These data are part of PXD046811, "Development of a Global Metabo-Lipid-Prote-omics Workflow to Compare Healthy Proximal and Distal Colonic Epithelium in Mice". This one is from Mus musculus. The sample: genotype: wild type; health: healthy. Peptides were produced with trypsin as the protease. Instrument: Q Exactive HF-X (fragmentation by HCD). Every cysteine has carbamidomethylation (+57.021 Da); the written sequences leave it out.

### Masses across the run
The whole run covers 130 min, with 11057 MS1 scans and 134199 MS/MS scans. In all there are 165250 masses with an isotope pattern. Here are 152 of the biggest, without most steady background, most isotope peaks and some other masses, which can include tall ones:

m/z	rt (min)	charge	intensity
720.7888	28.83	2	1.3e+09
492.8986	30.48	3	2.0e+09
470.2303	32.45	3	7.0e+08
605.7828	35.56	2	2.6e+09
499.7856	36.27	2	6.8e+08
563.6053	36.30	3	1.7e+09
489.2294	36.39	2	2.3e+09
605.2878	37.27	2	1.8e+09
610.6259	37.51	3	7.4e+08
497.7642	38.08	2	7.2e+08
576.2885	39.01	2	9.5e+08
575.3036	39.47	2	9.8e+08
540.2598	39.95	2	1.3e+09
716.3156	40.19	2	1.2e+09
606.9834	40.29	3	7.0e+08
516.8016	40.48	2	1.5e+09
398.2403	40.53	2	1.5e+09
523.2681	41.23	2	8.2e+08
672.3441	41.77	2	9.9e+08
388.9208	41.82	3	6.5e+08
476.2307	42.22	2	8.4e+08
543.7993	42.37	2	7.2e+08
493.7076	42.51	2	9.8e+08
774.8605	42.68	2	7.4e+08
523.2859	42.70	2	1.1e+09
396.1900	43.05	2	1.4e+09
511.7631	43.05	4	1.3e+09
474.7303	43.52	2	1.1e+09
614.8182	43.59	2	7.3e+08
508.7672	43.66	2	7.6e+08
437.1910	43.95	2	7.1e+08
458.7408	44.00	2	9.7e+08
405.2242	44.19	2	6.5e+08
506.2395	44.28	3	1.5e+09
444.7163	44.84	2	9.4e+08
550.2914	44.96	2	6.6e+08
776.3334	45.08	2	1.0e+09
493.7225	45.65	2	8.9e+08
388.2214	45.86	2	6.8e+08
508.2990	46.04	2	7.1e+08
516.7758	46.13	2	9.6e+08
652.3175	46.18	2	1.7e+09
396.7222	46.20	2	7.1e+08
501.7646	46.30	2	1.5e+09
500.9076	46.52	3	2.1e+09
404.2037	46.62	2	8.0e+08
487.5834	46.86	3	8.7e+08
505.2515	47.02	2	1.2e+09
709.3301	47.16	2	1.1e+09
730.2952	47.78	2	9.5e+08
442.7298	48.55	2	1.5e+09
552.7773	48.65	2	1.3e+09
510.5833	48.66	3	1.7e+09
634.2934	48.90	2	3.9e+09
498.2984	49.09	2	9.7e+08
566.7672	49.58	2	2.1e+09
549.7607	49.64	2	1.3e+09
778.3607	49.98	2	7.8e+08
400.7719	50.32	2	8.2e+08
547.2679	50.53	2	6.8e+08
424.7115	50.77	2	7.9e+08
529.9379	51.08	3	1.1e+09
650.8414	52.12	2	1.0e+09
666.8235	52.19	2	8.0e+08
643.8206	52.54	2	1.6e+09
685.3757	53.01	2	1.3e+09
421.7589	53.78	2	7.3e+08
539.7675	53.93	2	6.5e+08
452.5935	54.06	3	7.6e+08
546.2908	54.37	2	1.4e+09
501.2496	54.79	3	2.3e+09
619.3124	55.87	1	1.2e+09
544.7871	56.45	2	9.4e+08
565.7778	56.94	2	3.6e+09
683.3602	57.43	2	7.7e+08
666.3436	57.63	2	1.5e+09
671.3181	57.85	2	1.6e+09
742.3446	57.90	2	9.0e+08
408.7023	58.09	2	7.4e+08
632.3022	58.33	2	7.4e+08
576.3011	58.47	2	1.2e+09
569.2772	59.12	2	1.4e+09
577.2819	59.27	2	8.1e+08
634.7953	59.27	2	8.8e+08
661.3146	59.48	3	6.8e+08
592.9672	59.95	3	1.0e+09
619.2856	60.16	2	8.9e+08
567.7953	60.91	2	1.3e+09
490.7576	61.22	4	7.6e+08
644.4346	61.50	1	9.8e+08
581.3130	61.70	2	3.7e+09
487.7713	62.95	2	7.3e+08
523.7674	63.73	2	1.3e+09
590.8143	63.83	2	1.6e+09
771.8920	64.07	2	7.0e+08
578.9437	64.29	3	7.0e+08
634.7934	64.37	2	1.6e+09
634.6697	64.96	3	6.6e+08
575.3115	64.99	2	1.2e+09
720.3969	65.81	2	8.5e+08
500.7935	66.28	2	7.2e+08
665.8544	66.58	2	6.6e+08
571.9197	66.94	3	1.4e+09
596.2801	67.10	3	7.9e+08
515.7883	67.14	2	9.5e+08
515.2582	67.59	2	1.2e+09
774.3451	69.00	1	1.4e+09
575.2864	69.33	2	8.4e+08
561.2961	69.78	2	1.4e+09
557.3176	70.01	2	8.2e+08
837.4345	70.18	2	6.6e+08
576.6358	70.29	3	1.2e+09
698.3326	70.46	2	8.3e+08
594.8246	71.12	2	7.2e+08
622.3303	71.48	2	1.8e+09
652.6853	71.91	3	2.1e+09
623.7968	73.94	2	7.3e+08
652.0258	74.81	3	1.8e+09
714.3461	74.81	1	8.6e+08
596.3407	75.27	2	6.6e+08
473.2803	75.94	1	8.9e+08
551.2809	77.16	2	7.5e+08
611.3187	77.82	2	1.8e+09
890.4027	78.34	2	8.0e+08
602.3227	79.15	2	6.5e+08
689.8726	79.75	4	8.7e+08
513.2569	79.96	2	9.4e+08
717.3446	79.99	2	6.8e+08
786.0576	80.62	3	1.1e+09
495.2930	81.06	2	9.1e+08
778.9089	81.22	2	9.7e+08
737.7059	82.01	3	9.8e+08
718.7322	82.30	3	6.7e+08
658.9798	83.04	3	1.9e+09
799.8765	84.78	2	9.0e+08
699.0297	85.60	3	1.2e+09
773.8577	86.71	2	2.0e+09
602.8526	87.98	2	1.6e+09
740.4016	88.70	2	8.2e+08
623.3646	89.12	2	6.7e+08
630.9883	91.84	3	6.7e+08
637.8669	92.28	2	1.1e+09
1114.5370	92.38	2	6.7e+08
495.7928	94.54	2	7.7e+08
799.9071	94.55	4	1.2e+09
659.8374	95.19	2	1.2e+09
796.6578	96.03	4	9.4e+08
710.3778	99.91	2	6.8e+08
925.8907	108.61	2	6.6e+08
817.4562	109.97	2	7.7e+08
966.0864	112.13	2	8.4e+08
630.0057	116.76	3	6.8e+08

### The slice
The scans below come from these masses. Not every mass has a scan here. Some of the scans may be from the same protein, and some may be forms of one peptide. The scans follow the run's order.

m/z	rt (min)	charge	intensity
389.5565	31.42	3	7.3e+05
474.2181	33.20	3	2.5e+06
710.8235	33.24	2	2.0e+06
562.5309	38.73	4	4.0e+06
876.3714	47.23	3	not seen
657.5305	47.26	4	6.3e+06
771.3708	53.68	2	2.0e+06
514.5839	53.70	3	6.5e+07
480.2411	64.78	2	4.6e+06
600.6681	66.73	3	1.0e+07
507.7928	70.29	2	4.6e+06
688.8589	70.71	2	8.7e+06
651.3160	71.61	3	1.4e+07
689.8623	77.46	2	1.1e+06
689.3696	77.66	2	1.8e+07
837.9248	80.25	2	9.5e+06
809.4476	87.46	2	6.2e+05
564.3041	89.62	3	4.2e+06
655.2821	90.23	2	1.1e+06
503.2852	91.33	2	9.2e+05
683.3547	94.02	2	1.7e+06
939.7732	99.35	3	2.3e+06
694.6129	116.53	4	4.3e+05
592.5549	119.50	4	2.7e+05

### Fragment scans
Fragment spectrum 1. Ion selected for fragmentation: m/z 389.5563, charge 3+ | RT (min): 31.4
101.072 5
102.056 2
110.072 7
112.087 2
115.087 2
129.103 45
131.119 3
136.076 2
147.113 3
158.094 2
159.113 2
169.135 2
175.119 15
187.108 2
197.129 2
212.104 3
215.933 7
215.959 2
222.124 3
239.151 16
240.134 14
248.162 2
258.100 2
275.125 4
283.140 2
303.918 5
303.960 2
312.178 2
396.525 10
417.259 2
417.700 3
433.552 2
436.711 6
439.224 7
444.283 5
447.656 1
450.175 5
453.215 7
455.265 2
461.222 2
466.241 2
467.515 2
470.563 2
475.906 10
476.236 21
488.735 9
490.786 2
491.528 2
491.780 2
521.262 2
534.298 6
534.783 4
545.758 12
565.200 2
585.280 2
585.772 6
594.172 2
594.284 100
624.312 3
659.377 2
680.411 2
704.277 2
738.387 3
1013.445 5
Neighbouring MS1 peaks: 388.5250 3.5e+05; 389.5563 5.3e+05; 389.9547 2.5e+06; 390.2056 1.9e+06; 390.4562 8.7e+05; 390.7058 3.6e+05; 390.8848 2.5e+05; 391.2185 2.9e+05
ID: VSATQHVPVTK - fairly confident
Identified fragments: Q immonium at 101.072; H immonium at 110.072; y1-H2O+ at 129.103; y1+ at 147.113; a2+ at 159.113; b2+ at 187.108; b3-H2O+ at 240.134; y2+ at 248.162; y4+ at 444.283; y8++ at 455.265; y9++ at 490.786; y10++ at 534.298; b6+ at 624.312; y6+ at 680.411

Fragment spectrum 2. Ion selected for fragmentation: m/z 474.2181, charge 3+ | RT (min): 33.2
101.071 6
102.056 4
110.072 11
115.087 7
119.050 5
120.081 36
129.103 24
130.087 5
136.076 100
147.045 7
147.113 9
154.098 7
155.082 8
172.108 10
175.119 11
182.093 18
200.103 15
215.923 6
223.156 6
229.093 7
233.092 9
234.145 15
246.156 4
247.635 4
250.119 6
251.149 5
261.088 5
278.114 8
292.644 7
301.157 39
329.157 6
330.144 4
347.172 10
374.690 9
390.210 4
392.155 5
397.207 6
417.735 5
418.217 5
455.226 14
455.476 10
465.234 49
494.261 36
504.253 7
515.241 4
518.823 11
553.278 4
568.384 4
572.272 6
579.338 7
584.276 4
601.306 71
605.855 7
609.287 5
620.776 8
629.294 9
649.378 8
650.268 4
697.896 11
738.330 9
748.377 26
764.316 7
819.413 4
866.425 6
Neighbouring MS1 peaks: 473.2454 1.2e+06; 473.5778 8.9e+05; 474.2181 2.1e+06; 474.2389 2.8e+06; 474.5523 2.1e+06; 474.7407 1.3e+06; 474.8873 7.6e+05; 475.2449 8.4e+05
ID: YNNYKEDPYSK - confident
Identified fragments: E immonium at 102.056; y1-H2O+ at 129.103; y1-NH3+ at 130.087; Y immonium at 136.076; y1+ at 147.113; y2+ at 234.145; y4++ at 247.635; a2+ at 250.119; b2-NH3+ at 261.088; b2+ at 278.114; b3+ at 392.155; y3+ at 397.207; y4+ at 494.261; y8++ at 515.241; y9++ at 572.272; y5+ at 609.287; y10-NH3++ at 620.776; y10++ at 629.294; y6+ at 738.330; y7+ at 866.425
Another precursor seems to contribute: QAFPNTNR (2+), giving y1+ at 175.119; b2+ at 200.103; b3+ at 347.172; y3+ at 390.210; y4+ at 504.253; y5+ at 601.306; y6+ at 748.377; y7+ at 819.413

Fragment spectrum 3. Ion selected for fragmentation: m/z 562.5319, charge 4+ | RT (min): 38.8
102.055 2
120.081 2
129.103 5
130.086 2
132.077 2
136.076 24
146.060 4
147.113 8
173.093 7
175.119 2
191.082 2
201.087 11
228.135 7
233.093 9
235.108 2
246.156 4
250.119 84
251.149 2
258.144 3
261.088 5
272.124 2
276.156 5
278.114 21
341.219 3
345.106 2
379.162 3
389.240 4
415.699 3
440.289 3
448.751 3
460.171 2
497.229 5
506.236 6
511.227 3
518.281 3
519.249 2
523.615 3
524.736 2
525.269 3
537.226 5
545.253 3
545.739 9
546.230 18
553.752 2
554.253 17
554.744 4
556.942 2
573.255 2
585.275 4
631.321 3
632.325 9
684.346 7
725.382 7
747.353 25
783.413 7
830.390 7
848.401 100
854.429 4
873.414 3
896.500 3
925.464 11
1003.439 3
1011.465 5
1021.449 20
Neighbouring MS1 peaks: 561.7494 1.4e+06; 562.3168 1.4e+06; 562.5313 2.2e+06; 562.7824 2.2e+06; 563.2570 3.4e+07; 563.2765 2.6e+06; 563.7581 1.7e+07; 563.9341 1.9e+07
ID: NQQLINQQKDPDTEEYRK - tentative
Identified fragments: E immonium at 102.055; y1-H2O+ at 129.103; y1-NH3+ at 130.086; Y immonium at 136.076; y1+ at 147.113; y8++ at 519.249; y14-H2O++ at 873.414
Another precursor seems to contribute: GAVIVVSHDAR (2+), giving y1+ at 175.119; b3+ at 228.135; y2+ at 246.156; b4+ at 341.219; b5+ at 440.289; y5+ at 585.275; y6+ at 684.346; y7+ at 783.413; y8+ at 896.500

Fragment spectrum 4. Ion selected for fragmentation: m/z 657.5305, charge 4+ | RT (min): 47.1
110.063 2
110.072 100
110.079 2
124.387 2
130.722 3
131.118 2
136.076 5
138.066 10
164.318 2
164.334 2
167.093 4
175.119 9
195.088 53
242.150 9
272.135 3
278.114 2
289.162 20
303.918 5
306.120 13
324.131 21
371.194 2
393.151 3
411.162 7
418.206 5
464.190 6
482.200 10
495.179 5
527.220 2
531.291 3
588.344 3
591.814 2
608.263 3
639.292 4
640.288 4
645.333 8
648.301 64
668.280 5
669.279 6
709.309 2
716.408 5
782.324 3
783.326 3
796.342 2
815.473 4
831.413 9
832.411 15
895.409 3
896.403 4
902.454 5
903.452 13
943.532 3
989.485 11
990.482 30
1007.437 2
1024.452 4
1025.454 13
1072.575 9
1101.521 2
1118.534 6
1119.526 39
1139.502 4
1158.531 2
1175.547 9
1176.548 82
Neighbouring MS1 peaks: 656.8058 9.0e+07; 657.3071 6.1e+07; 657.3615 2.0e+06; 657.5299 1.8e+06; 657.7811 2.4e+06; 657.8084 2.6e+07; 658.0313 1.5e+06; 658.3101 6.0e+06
ID: YNNYKEDPYSKGDPCSTICCR - fairly confident
Identified fragments: Y immonium at 136.076; y1+ at 175.119; b2+ at 278.114; b7++ at 464.190; y3+ at 495.179; y8++ at 527.220; y4+ at 608.263; y11-H2O++ at 668.280; y5+ at 709.309; y6+ at 796.342; b8+ at 1024.452
Another precursor seems to contribute: HGESAWNLENR (2+), giving b2+ at 195.088; y2+ at 289.162; b3+ at 324.131; b4+ at 411.162; y3+ at 418.206; b5+ at 482.200; y4+ at 531.291; y5+ at 645.333; b7+ at 782.324; y6+ at 831.413; b8+ at 895.409; y10+ at 1175.547

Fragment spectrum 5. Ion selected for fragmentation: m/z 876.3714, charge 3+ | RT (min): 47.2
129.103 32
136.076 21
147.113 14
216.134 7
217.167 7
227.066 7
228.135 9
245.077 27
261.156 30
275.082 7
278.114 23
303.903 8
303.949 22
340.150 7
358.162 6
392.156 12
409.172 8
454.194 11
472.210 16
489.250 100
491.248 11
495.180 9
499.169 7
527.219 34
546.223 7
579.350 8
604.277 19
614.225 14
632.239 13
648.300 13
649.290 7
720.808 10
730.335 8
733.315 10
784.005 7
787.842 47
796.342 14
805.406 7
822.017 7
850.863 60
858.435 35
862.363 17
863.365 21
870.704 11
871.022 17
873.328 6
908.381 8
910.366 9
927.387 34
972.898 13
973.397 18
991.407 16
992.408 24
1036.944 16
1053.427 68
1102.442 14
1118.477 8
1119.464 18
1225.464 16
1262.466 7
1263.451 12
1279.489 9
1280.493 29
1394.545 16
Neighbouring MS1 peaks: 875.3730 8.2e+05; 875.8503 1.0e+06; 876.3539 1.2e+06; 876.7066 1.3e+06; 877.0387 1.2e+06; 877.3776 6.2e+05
The same neutral mass as scan 4, at another charge and at about the same time. The peaks in common include scan 4's b2+, y3+, y6+ and y8++.
ID: YNNYKEDPYSKGDPCSTICCR - confident
Identified fragments: Y immonium at 136.076; b2+ at 278.114; b3+ at 392.156; y3+ at 495.180; y8++ at 527.219; int PYSKGD at 648.300; y12++ at 720.808; b12++ at 730.335; y19+++ at 784.005; b13++ at 787.842; y6+ at 796.342; y20+++ at 822.017; y14++ at 850.863; y15++ at 908.381; b7-NH3+ at 910.366; b7+ at 927.387; y16++ at 972.898; y16++ isotope at 973.397; y17++ at 1036.944; y8+ at 1053.427; y18++ at 1118.477
Another precursor seems to contribute: EDLNCQEEEDPMNK (2+), giving y1+ at 147.113; b2+ at 245.077; y2+ at 261.156; b3+ at 358.162; y4+ at 489.250; y5+ at 604.277; b5+ at 632.239; y6+ at 733.315; y7+ at 862.363; y8+ at 991.407; y9+ at 1119.464; y10+ at 1279.489

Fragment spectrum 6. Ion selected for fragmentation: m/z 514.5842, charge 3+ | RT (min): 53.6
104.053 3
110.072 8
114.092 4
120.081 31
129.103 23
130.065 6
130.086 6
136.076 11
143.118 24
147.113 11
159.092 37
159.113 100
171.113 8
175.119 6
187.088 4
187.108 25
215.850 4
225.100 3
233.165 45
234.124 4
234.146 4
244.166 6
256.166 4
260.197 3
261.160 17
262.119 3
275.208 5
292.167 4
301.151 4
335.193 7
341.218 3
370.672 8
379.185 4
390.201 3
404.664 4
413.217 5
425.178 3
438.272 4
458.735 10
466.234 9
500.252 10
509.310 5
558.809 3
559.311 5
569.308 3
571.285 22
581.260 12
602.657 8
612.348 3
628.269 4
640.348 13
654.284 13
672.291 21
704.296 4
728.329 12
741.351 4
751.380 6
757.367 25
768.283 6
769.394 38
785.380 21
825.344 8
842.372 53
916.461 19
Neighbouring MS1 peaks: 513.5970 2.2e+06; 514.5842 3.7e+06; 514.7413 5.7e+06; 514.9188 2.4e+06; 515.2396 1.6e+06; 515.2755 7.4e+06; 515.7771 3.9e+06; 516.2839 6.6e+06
ID: [Acetyl]-ADRDATLWASHEK - confident
Identified fragments: H immonium at 110.072; y1-H2O+ at 129.103; y2-NH3++ at 130.065; y1-NH3+ at 130.086; y1+ at 147.113; W immonium at 159.092; y6-NH3++ at 370.672; y6++ at 379.185; y3+ at 413.217; int ASHE at 425.178; y4+ at 500.252; y5+ at 571.285; b6-H2O+ at 654.284; b6+ at 672.291; y6+ at 757.367; b7+ at 785.380
Another precursor seems to contribute: LFEMAYKK (2+), giving b2+ at 261.160; y2+ at 275.208; b3+ at 390.201; y3+ at 438.272; y4+ at 509.310; y5+ at 640.348; y6+ at 769.394; y7+ at 916.461

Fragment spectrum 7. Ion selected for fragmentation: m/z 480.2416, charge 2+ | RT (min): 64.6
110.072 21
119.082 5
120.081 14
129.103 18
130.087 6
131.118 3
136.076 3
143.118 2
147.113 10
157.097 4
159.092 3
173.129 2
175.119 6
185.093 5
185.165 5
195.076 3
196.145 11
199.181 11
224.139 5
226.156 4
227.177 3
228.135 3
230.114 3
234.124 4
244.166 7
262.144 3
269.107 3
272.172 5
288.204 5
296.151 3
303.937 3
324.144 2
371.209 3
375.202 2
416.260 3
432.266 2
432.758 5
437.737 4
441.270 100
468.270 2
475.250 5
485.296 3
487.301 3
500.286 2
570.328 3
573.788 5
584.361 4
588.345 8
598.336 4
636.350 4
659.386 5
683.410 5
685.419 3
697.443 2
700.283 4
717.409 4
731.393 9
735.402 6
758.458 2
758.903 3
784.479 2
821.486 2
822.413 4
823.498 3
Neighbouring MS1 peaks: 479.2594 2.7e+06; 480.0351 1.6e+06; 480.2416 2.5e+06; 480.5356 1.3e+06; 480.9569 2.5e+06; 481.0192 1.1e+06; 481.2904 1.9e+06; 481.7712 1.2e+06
ID: HWDFNIK - confident
Identified fragments: H immonium at 110.072; F immonium at 120.081; y1-H2O+ at 129.103; y1-NH3+ at 130.087; y1+ at 147.113; W immonium at 159.092; a2+ at 296.151; b2+ at 324.144; b5+ at 700.283; y6+ at 822.413
Another precursor seems to contribute: SGKSPILVATAVAAR (3+), giving y1+ at 175.119; y4+ at 416.260; y5+ at 487.301; b6+ at 570.328; y6+ at 588.345; y7+ at 659.386; b7+ at 683.410

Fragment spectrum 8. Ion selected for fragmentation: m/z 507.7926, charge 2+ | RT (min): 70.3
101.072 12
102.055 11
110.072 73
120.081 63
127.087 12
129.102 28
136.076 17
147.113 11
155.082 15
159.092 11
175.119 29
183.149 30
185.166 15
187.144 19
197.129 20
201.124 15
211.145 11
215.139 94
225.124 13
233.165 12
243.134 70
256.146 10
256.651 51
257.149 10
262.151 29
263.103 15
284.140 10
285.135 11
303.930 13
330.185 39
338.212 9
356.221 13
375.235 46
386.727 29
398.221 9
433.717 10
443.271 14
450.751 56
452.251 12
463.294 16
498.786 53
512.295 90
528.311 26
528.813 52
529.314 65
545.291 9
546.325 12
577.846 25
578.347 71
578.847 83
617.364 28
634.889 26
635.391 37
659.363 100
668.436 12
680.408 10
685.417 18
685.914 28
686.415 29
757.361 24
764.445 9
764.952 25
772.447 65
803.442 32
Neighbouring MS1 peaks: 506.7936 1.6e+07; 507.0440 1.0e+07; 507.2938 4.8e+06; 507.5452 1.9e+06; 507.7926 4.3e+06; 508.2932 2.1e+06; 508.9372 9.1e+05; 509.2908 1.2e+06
ID: ELLFHISR - confident
Identified fragments: a1+ at 102.055; H immonium at 110.072; F immonium at 120.081; y1+ at 175.119; int IS at 201.124; a2+ at 215.139; b2-H2O+ at 225.124; b2+ at 243.134; y4++ at 256.651; y2+ at 262.151; int FH at 285.135; y5++ at 330.185; b3-H2O+ at 338.212; b3+ at 356.221; y3+ at 375.235; y6++ at 386.727; int LFH at 398.221; y7++ at 443.271; precursor-H2O++ at 498.786; y4+ at 512.295; y5+ at 659.363; y6+ at 772.447

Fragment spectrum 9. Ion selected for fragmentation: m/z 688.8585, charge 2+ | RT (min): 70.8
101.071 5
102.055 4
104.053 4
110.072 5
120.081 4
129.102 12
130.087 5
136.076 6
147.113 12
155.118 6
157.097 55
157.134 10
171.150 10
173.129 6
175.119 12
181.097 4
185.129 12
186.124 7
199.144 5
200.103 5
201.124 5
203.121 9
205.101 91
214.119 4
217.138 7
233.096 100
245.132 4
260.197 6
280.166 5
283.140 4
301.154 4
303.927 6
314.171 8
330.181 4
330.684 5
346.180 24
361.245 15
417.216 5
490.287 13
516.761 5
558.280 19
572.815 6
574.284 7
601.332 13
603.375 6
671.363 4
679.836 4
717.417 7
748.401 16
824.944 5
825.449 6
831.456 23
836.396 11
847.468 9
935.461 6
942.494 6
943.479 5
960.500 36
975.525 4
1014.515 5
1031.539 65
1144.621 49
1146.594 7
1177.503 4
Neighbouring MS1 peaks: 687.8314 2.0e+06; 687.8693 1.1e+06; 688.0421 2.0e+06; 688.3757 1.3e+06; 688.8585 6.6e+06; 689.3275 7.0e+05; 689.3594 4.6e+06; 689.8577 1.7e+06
ID: TMLAENNLETLK - confident
Identified fragments: E immonium at 102.055; M immonium at 104.053; y1-H2O+ at 129.102; y1-NH3+ at 130.087; y1+ at 147.113; int LA-CO at 157.134; int LA at 185.129; a2+ at 205.101; int ML-CO at 217.138; b2+ at 233.096; int ML at 245.132; y2+ at 260.197; int LAE at 314.171; b3+ at 346.180; y3+ at 361.245; b4+ at 417.216; y4+ at 490.287; y10++ at 572.815; y5+ at 603.375; y6+ at 717.417; y7+ at 831.456; y8-H2O+ at 942.494; y8-NH3+ at 943.479; y8+ at 960.500; y9-NH3+ at 1014.515; y9+ at 1031.539; y10+ at 1144.621

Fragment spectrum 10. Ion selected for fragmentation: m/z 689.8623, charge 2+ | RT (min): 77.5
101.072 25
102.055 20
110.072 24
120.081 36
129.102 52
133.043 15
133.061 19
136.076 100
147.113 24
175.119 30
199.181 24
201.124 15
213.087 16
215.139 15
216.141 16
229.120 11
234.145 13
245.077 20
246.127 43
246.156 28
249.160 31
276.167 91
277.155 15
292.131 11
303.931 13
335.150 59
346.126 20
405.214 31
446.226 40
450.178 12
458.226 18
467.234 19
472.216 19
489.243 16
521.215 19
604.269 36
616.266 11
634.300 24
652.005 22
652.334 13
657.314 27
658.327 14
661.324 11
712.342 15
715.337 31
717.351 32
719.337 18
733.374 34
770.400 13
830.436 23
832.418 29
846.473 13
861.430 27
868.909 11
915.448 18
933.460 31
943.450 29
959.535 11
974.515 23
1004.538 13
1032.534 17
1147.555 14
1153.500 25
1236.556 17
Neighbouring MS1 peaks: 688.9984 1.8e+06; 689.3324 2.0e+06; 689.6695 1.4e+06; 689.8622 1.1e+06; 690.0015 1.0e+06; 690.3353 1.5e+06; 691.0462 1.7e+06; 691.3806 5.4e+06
ID: IYQLQVLAN[Deamidated]CR - confident
Identified fragments: Q immonium at 101.072; C(cam) immonium at 133.043; Y immonium at 136.076; y1+ at 175.119; a2+ at 249.160; b2+ at 277.155; y2+ at 335.150; b3+ at 405.214; y3+ at 450.178; y4+ at 521.215; y5+ at 634.300; y6+ at 733.374; y7+ at 861.430; y8+ at 974.515

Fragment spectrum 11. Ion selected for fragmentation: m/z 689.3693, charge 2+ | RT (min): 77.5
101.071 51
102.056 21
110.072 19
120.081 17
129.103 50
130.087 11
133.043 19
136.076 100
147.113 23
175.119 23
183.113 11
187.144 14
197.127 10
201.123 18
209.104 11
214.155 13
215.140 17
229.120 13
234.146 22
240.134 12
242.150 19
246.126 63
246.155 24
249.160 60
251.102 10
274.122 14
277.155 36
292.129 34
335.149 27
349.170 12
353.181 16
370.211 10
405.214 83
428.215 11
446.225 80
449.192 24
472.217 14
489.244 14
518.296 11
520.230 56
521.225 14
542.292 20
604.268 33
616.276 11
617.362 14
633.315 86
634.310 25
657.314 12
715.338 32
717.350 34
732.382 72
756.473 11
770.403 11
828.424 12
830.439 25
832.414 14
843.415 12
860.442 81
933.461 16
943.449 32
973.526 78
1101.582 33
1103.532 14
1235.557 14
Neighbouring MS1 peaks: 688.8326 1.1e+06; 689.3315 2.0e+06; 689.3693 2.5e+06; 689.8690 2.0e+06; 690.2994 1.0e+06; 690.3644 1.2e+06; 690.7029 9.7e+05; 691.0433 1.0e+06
Relative to scan 10, the neutral mass is about 0.99 Da lighter. The peaks in common include scan 10's b2+, b3+, y1+ and y2+. Shifted by that mass: that scan's y3+ to 449.192, y4+ to 520.230, y5+ to 633.315, y6+ to 732.382, y7+ to 860.442.
ID: IYQLQVLANCR - confident
Identified fragments: Q immonium at 101.071; C(cam) immonium at 133.043; Y immonium at 136.076; y1+ at 175.119; int QL-CO at 214.155; int QL at 242.150; a2+ at 249.160; b2+ at 277.155; int YQ at 292.129; y2+ at 335.149; int QLQ at 370.211; b3+ at 405.214; y3+ at 449.192; b4+ at 518.296; y4+ at 520.230; y5+ at 633.315; y6+ at 732.382; y7-NH3+ at 843.415; y7+ at 860.442; y8+ at 973.526; y9+ at 1101.582
Another precursor seems to contribute: RAEDGSVIDYELIDQDAR (3+), giving y2+ at 246.155; b4+ at 472.217; y4+ at 489.244; y5+ at 604.268; b7+ at 715.338; y6+ at 717.350; b8+ at 828.424; y7+ at 830.439; b9+ at 943.449; b11+ at 1235.557

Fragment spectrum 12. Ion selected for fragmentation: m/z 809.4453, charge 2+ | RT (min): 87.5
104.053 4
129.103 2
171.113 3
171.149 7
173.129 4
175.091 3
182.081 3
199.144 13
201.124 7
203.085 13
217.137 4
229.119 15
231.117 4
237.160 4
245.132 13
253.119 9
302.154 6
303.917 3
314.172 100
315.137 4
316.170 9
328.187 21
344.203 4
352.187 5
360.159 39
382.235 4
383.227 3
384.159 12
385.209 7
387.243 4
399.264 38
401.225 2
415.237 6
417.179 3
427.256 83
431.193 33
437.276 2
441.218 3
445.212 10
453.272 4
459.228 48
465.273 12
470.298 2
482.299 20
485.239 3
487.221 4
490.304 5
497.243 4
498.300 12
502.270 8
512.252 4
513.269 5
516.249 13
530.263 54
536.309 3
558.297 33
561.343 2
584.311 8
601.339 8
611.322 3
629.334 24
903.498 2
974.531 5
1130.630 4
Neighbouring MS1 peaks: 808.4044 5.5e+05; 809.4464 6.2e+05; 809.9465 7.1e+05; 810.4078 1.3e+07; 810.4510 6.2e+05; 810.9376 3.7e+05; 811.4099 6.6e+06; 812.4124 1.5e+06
ID: TVSSLGVAADGVAPVFK - fairly confident
Identified fragments: y1-H2O+ at 129.103; a2+ at 173.129; b2+ at 201.124; y4+ at 490.304; y5+ at 561.343; y9+ at 903.498; y10+ at 974.531; y12+ at 1130.630

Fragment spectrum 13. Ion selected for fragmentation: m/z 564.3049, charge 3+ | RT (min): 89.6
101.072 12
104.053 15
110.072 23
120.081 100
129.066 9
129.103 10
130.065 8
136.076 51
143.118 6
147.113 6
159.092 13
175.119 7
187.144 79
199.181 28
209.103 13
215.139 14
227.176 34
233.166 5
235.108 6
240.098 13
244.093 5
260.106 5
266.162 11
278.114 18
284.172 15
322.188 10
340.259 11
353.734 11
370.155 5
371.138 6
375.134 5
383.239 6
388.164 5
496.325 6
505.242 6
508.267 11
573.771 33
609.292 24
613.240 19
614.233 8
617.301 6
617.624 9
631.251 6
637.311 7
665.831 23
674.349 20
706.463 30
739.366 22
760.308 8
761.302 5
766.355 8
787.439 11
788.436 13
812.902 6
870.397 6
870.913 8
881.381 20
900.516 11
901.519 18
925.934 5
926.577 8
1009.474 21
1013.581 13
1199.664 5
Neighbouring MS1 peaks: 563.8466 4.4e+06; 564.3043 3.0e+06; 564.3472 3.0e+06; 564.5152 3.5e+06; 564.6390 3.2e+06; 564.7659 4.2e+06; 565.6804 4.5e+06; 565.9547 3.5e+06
ID: TIYNWSGYPLLVHK - confident
Identified fragments: H immonium at 110.072; y1-H2O+ at 129.103; Y immonium at 136.076; y1+ at 147.113; W immonium at 159.092; a2+ at 187.144; b2+ at 215.139; y2-H2O+ at 266.162; y2+ at 284.172; y6++ at 353.734; y3+ at 383.239; y4+ at 496.325; y6+ at 706.463; y9+ at 1013.581; y10+ at 1199.664
Another precursor seems to contribute: QQMQDFFLAHKDEEWFR (4+), giving y1+ at 175.119; y2+ at 322.188; b3+ at 388.164; y3+ at 508.267; b5+ at 631.251; y4+ at 637.311; y5+ at 766.355; y6+ at 881.381; y7+ at 1009.474

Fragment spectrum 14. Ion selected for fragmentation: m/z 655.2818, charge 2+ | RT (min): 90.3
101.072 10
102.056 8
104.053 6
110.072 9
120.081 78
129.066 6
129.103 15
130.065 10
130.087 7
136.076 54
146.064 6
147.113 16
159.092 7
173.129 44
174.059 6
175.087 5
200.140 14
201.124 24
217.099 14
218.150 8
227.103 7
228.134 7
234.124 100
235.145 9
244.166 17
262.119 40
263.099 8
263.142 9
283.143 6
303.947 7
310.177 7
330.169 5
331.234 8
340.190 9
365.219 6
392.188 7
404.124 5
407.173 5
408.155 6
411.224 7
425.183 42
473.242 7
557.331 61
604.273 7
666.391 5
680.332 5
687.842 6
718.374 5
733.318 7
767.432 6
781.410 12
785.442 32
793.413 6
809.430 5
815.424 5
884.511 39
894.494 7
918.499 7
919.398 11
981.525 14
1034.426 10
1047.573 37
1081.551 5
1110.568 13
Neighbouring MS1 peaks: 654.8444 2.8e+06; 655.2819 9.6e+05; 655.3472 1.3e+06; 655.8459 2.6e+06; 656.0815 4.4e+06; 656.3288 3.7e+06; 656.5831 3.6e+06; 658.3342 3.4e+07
ID: GAFDWEMYYK - confident
Identified fragments: a2+ at 101.072; E immonium at 102.056; M immonium at 104.053; F immonium at 120.081; b2+ at 129.066; y1-H2O+ at 129.103; y1-NH3+ at 130.087; Y immonium at 136.076; y1+ at 147.113; W immonium at 159.092; y2+ at 310.177; y3+ at 473.242; y4+ at 604.273; y5+ at 733.318; y6+ at 919.398; y7+ at 1034.426
Another precursor seems to contribute: SLESLDTSLFAK (2+), giving b2+ at 201.124; y2+ at 218.150; b3+ at 330.169; y3+ at 365.219; y7+ at 781.410; y8+ at 894.494; y9+ at 981.525; y10+ at 1110.568

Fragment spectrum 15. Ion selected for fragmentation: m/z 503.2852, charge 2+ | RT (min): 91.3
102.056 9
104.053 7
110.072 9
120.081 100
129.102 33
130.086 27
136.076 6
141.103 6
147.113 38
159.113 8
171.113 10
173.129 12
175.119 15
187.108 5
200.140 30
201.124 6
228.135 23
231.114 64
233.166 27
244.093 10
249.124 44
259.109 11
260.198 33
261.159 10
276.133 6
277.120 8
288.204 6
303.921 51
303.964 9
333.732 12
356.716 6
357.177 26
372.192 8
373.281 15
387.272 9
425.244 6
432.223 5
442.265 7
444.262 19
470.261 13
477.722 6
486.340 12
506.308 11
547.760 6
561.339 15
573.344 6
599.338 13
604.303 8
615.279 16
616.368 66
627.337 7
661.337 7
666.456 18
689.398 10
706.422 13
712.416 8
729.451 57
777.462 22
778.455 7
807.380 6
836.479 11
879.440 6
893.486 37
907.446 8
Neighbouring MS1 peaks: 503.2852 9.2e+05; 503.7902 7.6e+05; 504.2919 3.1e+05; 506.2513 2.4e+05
ID: EFLNELLK - fairly confident
Identified fragments: a1+ at 102.056; F immonium at 120.081; y1-H2O+ at 129.102; y1-NH3+ at 130.086; y1+ at 147.113; int LN-CO at 200.140; int LN at 228.135; int FL-CO at 233.166; int NE at 244.093; a2+ at 249.124; b2-H2O+ at 259.109; y2+ at 260.198; int FL at 261.159; b2+ at 277.120; y6-NH3++ at 356.716; int LNE at 357.177; b3-H2O+ at 372.192; y3+ at 373.281; int LNEL at 470.261; y5-NH3+ at 599.338; b5-H2O+ at 615.279; y5+ at 616.368; y6+ at 729.451

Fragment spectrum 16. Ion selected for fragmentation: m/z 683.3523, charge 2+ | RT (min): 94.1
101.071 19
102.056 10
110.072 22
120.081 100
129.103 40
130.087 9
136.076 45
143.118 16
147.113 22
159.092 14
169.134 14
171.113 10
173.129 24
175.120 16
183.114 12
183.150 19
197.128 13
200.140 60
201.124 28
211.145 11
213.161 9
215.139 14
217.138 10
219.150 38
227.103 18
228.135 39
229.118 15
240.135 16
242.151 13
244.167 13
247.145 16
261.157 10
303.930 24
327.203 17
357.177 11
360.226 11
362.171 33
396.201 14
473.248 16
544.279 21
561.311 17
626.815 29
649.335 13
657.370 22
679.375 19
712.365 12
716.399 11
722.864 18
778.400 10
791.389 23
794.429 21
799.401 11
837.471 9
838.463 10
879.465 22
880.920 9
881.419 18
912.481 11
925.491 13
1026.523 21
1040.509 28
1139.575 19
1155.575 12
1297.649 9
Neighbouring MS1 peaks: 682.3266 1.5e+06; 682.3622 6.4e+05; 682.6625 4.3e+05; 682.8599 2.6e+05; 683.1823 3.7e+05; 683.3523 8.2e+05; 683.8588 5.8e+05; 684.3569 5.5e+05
ID: LPEFYDEALLR - fairly confident
Identified fragments: E immonium at 102.056; F immonium at 120.081; Y immonium at 136.076; y1+ at 175.120; a2+ at 183.150; b2+ at 211.145; y10++ at 626.815; y6+ at 716.399; y7+ at 879.465; y8+ at 1026.523; y9+ at 1155.575

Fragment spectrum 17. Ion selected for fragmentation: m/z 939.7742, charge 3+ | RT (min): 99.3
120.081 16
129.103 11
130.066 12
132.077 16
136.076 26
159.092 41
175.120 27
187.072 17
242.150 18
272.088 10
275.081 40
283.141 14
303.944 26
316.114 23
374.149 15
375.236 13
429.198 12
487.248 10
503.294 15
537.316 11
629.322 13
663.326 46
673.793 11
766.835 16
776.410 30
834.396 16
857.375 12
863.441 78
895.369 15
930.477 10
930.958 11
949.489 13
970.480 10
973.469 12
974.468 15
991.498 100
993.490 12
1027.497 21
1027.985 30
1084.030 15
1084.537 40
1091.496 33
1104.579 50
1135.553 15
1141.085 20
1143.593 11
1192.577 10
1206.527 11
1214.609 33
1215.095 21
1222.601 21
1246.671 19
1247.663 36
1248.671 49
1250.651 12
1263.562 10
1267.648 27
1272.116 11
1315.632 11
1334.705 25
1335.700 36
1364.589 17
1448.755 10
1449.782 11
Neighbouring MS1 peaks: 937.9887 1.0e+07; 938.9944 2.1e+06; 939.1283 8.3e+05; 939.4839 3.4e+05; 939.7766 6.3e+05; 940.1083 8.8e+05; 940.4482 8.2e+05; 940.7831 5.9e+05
ID: NCVSYRDPVN[Deamidated]GTWYIQSLCQSLR - confident
Identified fragments: Y immonium at 136.076; W immonium at 159.092; y1+ at 175.120; int IQ at 242.150; b2+ at 275.081; b3+ at 374.149; y3+ at 375.236; y8-H2O++ at 487.248; y4+ at 503.294; y5+ at 663.326; b12-H2O++ at 673.793; b13-H2O++ at 766.835; y6+ at 776.410; b14++ at 857.375; y7+ at 863.441; b7+ at 895.369; y8-NH3+ at 974.468; y8+ at 991.498; b9+ at 1091.496; y9+ at 1104.579; b10+ at 1206.527; y20++ at 1222.601; b11+ at 1263.562; y10+ at 1267.648; y21++ at 1272.116; b12+ at 1364.589

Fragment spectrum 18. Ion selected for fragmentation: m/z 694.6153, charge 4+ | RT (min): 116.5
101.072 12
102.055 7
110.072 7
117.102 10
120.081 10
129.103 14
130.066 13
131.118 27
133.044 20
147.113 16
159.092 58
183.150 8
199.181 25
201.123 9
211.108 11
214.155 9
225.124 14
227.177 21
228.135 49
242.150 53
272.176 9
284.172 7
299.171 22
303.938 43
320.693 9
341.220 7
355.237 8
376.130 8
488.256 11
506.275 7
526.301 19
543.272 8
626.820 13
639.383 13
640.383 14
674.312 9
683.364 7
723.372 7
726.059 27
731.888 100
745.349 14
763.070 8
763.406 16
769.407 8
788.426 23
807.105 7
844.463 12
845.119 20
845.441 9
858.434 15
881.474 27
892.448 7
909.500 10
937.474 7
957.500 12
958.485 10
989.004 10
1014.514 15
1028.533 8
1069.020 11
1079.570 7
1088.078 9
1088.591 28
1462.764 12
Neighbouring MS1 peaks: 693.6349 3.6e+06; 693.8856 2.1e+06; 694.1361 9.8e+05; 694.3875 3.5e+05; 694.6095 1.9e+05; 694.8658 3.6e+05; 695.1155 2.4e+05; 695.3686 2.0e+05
ID: VQINAICSQWLPISHAVLAMVCHK - confident
Identified fragments: Q immonium at 101.072; H immonium at 110.072; y1-H2O+ at 129.103; C(cam) immonium at 133.044; y1+ at 147.113; W immonium at 159.092; int IS at 201.123; b2-NH3+ at 211.108; int QI-CO at 214.155; b2+ at 228.135; int QI at 242.150; y2+ at 284.172; int INA at 299.171; b3+ at 341.220; int AVLA at 355.237; int CSQ at 376.130; y13+++ at 488.256; int PISHA at 506.275; b5+ at 526.301; y4+ at 543.272; y11++ at 626.820; b6+ at 639.383; y5+ at 674.312; y12++ at 683.364; y13-NH3++ at 723.372; y13++ at 731.888; y6+ at 745.349; y14++ at 788.426; y7+ at 858.434; y15++ at 881.474; y8+ at 957.500; y17++ at 989.004; b9+ at 1014.514; y9+ at 1028.533; y18++ at 1069.020; y13+ at 1462.764

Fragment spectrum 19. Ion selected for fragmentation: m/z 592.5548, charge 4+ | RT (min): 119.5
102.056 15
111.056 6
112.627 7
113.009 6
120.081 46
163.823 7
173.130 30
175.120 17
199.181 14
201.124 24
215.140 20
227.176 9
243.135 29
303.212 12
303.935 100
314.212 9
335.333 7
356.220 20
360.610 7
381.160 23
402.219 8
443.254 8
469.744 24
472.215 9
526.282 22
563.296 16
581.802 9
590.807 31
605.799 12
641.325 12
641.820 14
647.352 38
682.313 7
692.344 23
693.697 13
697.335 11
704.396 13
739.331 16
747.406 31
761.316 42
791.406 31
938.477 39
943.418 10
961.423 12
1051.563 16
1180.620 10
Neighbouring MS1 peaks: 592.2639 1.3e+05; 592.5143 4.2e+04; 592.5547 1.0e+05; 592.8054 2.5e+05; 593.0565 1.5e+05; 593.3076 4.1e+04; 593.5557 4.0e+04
ID: CKLEDDLSLLEIFVEMEKR - confident
Identified fragments: E immonium at 102.056; F immonium at 120.081; int LS-CO at 173.130; y1+ at 175.120; int LL-CO at 199.181; int LS at 201.124; int LE-CO at 215.140; int LL at 227.176; int LE at 243.135; y2+ at 303.212; int LLE at 356.220; b6++ at 381.160; b3+ at 402.219; int SLLE at 443.254; y7++ at 469.744; b8-H2O++ at 472.215; y8++ at 526.282; y4+ at 563.296; y9-H2O++ at 581.802; y9++ at 590.807; y10++ at 647.352; y5+ at 692.344; y17+++ at 693.697; y12++ at 747.406; b6+ at 761.316; y6+ at 791.406; y7+ at 938.477; b8-H2O+ at 943.418; b8+ at 961.423; y8+ at 1051.563; y9+ at 1180.620

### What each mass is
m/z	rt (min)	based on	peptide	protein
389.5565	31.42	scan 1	VSATQHVPVTK	Cd55
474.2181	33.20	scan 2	YNNYKEDPYSK	Plbd1
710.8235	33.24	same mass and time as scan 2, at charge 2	YNNYKEDPYSK	Plbd1
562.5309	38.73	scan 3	NQQLINQQKDPDTEEYRK (uncertain)	Tpr, if the peptide is right
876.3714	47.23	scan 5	YNNYKEDPYSKGDPCSTICCR	Plbd1
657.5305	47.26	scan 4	YNNYKEDPYSKGDPCSTICCR	Plbd1
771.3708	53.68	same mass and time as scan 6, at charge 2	[Acetyl]-ADRDATLWASHEK	Shmt1
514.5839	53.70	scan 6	[Acetyl]-ADRDATLWASHEK	Shmt1
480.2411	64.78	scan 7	HWDFNIK	Plbd1
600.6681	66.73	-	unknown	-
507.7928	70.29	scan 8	ELLFHISR	Casp8
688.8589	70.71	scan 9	TMLAENNLETLK	Casp8
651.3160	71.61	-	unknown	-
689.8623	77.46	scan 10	IYQLQVLAN[Deamidated]CR	Shmt1
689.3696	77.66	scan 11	IYQLQVLANCR	Shmt1
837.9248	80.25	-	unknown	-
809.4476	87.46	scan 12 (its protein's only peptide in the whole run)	TVSSLGVAADGVAPVFK	Wbp4 (rests on one peptide)
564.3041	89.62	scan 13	TIYNWSGYPLLVHK	Plbd1
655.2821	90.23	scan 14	GAFDWEMYYK	Galnt10
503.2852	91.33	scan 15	EFLNELLK	Ube3c
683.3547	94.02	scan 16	LPEFYDEALLR	Ube3c
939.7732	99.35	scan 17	NCVSYRDPVN[Deamidated]GTWYIQSLCQSLR	Casp8
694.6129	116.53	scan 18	VQINAICSQWLPISHAVLAMVCHK	Efl1
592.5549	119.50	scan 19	CKLEDDLSLLEIFVEMEKR	Casp8

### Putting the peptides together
- Scans 2, 4, 5, 7 and 13: 4 peptides of Phospholipase B-like 1 (Plbd1, Q8VCI0). These scans cover residues 261-267, 409-422 and 457-477 of its 550 residues.
- Scans 6, 10 and 11: 2 peptides of Serine hydroxymethyltransferase, cytosolic (Shmt1, P50431). These scans cover residues 2-14 and 320-330 of its 478 residues.
- Scans 8, 9, 17 and 19: 4 peptides of Caspase-8 (Casp8, O89110). These scans cover residues 64-71, 131-161 and 410-432 of its 480 residues.
- Scans 15 and 16: 2 peptides of Ubiquitin-protein ligase E3C (Ube3c, Q80U95). These scans cover residues 775-782 and 1057-1067 of its 1083 residues.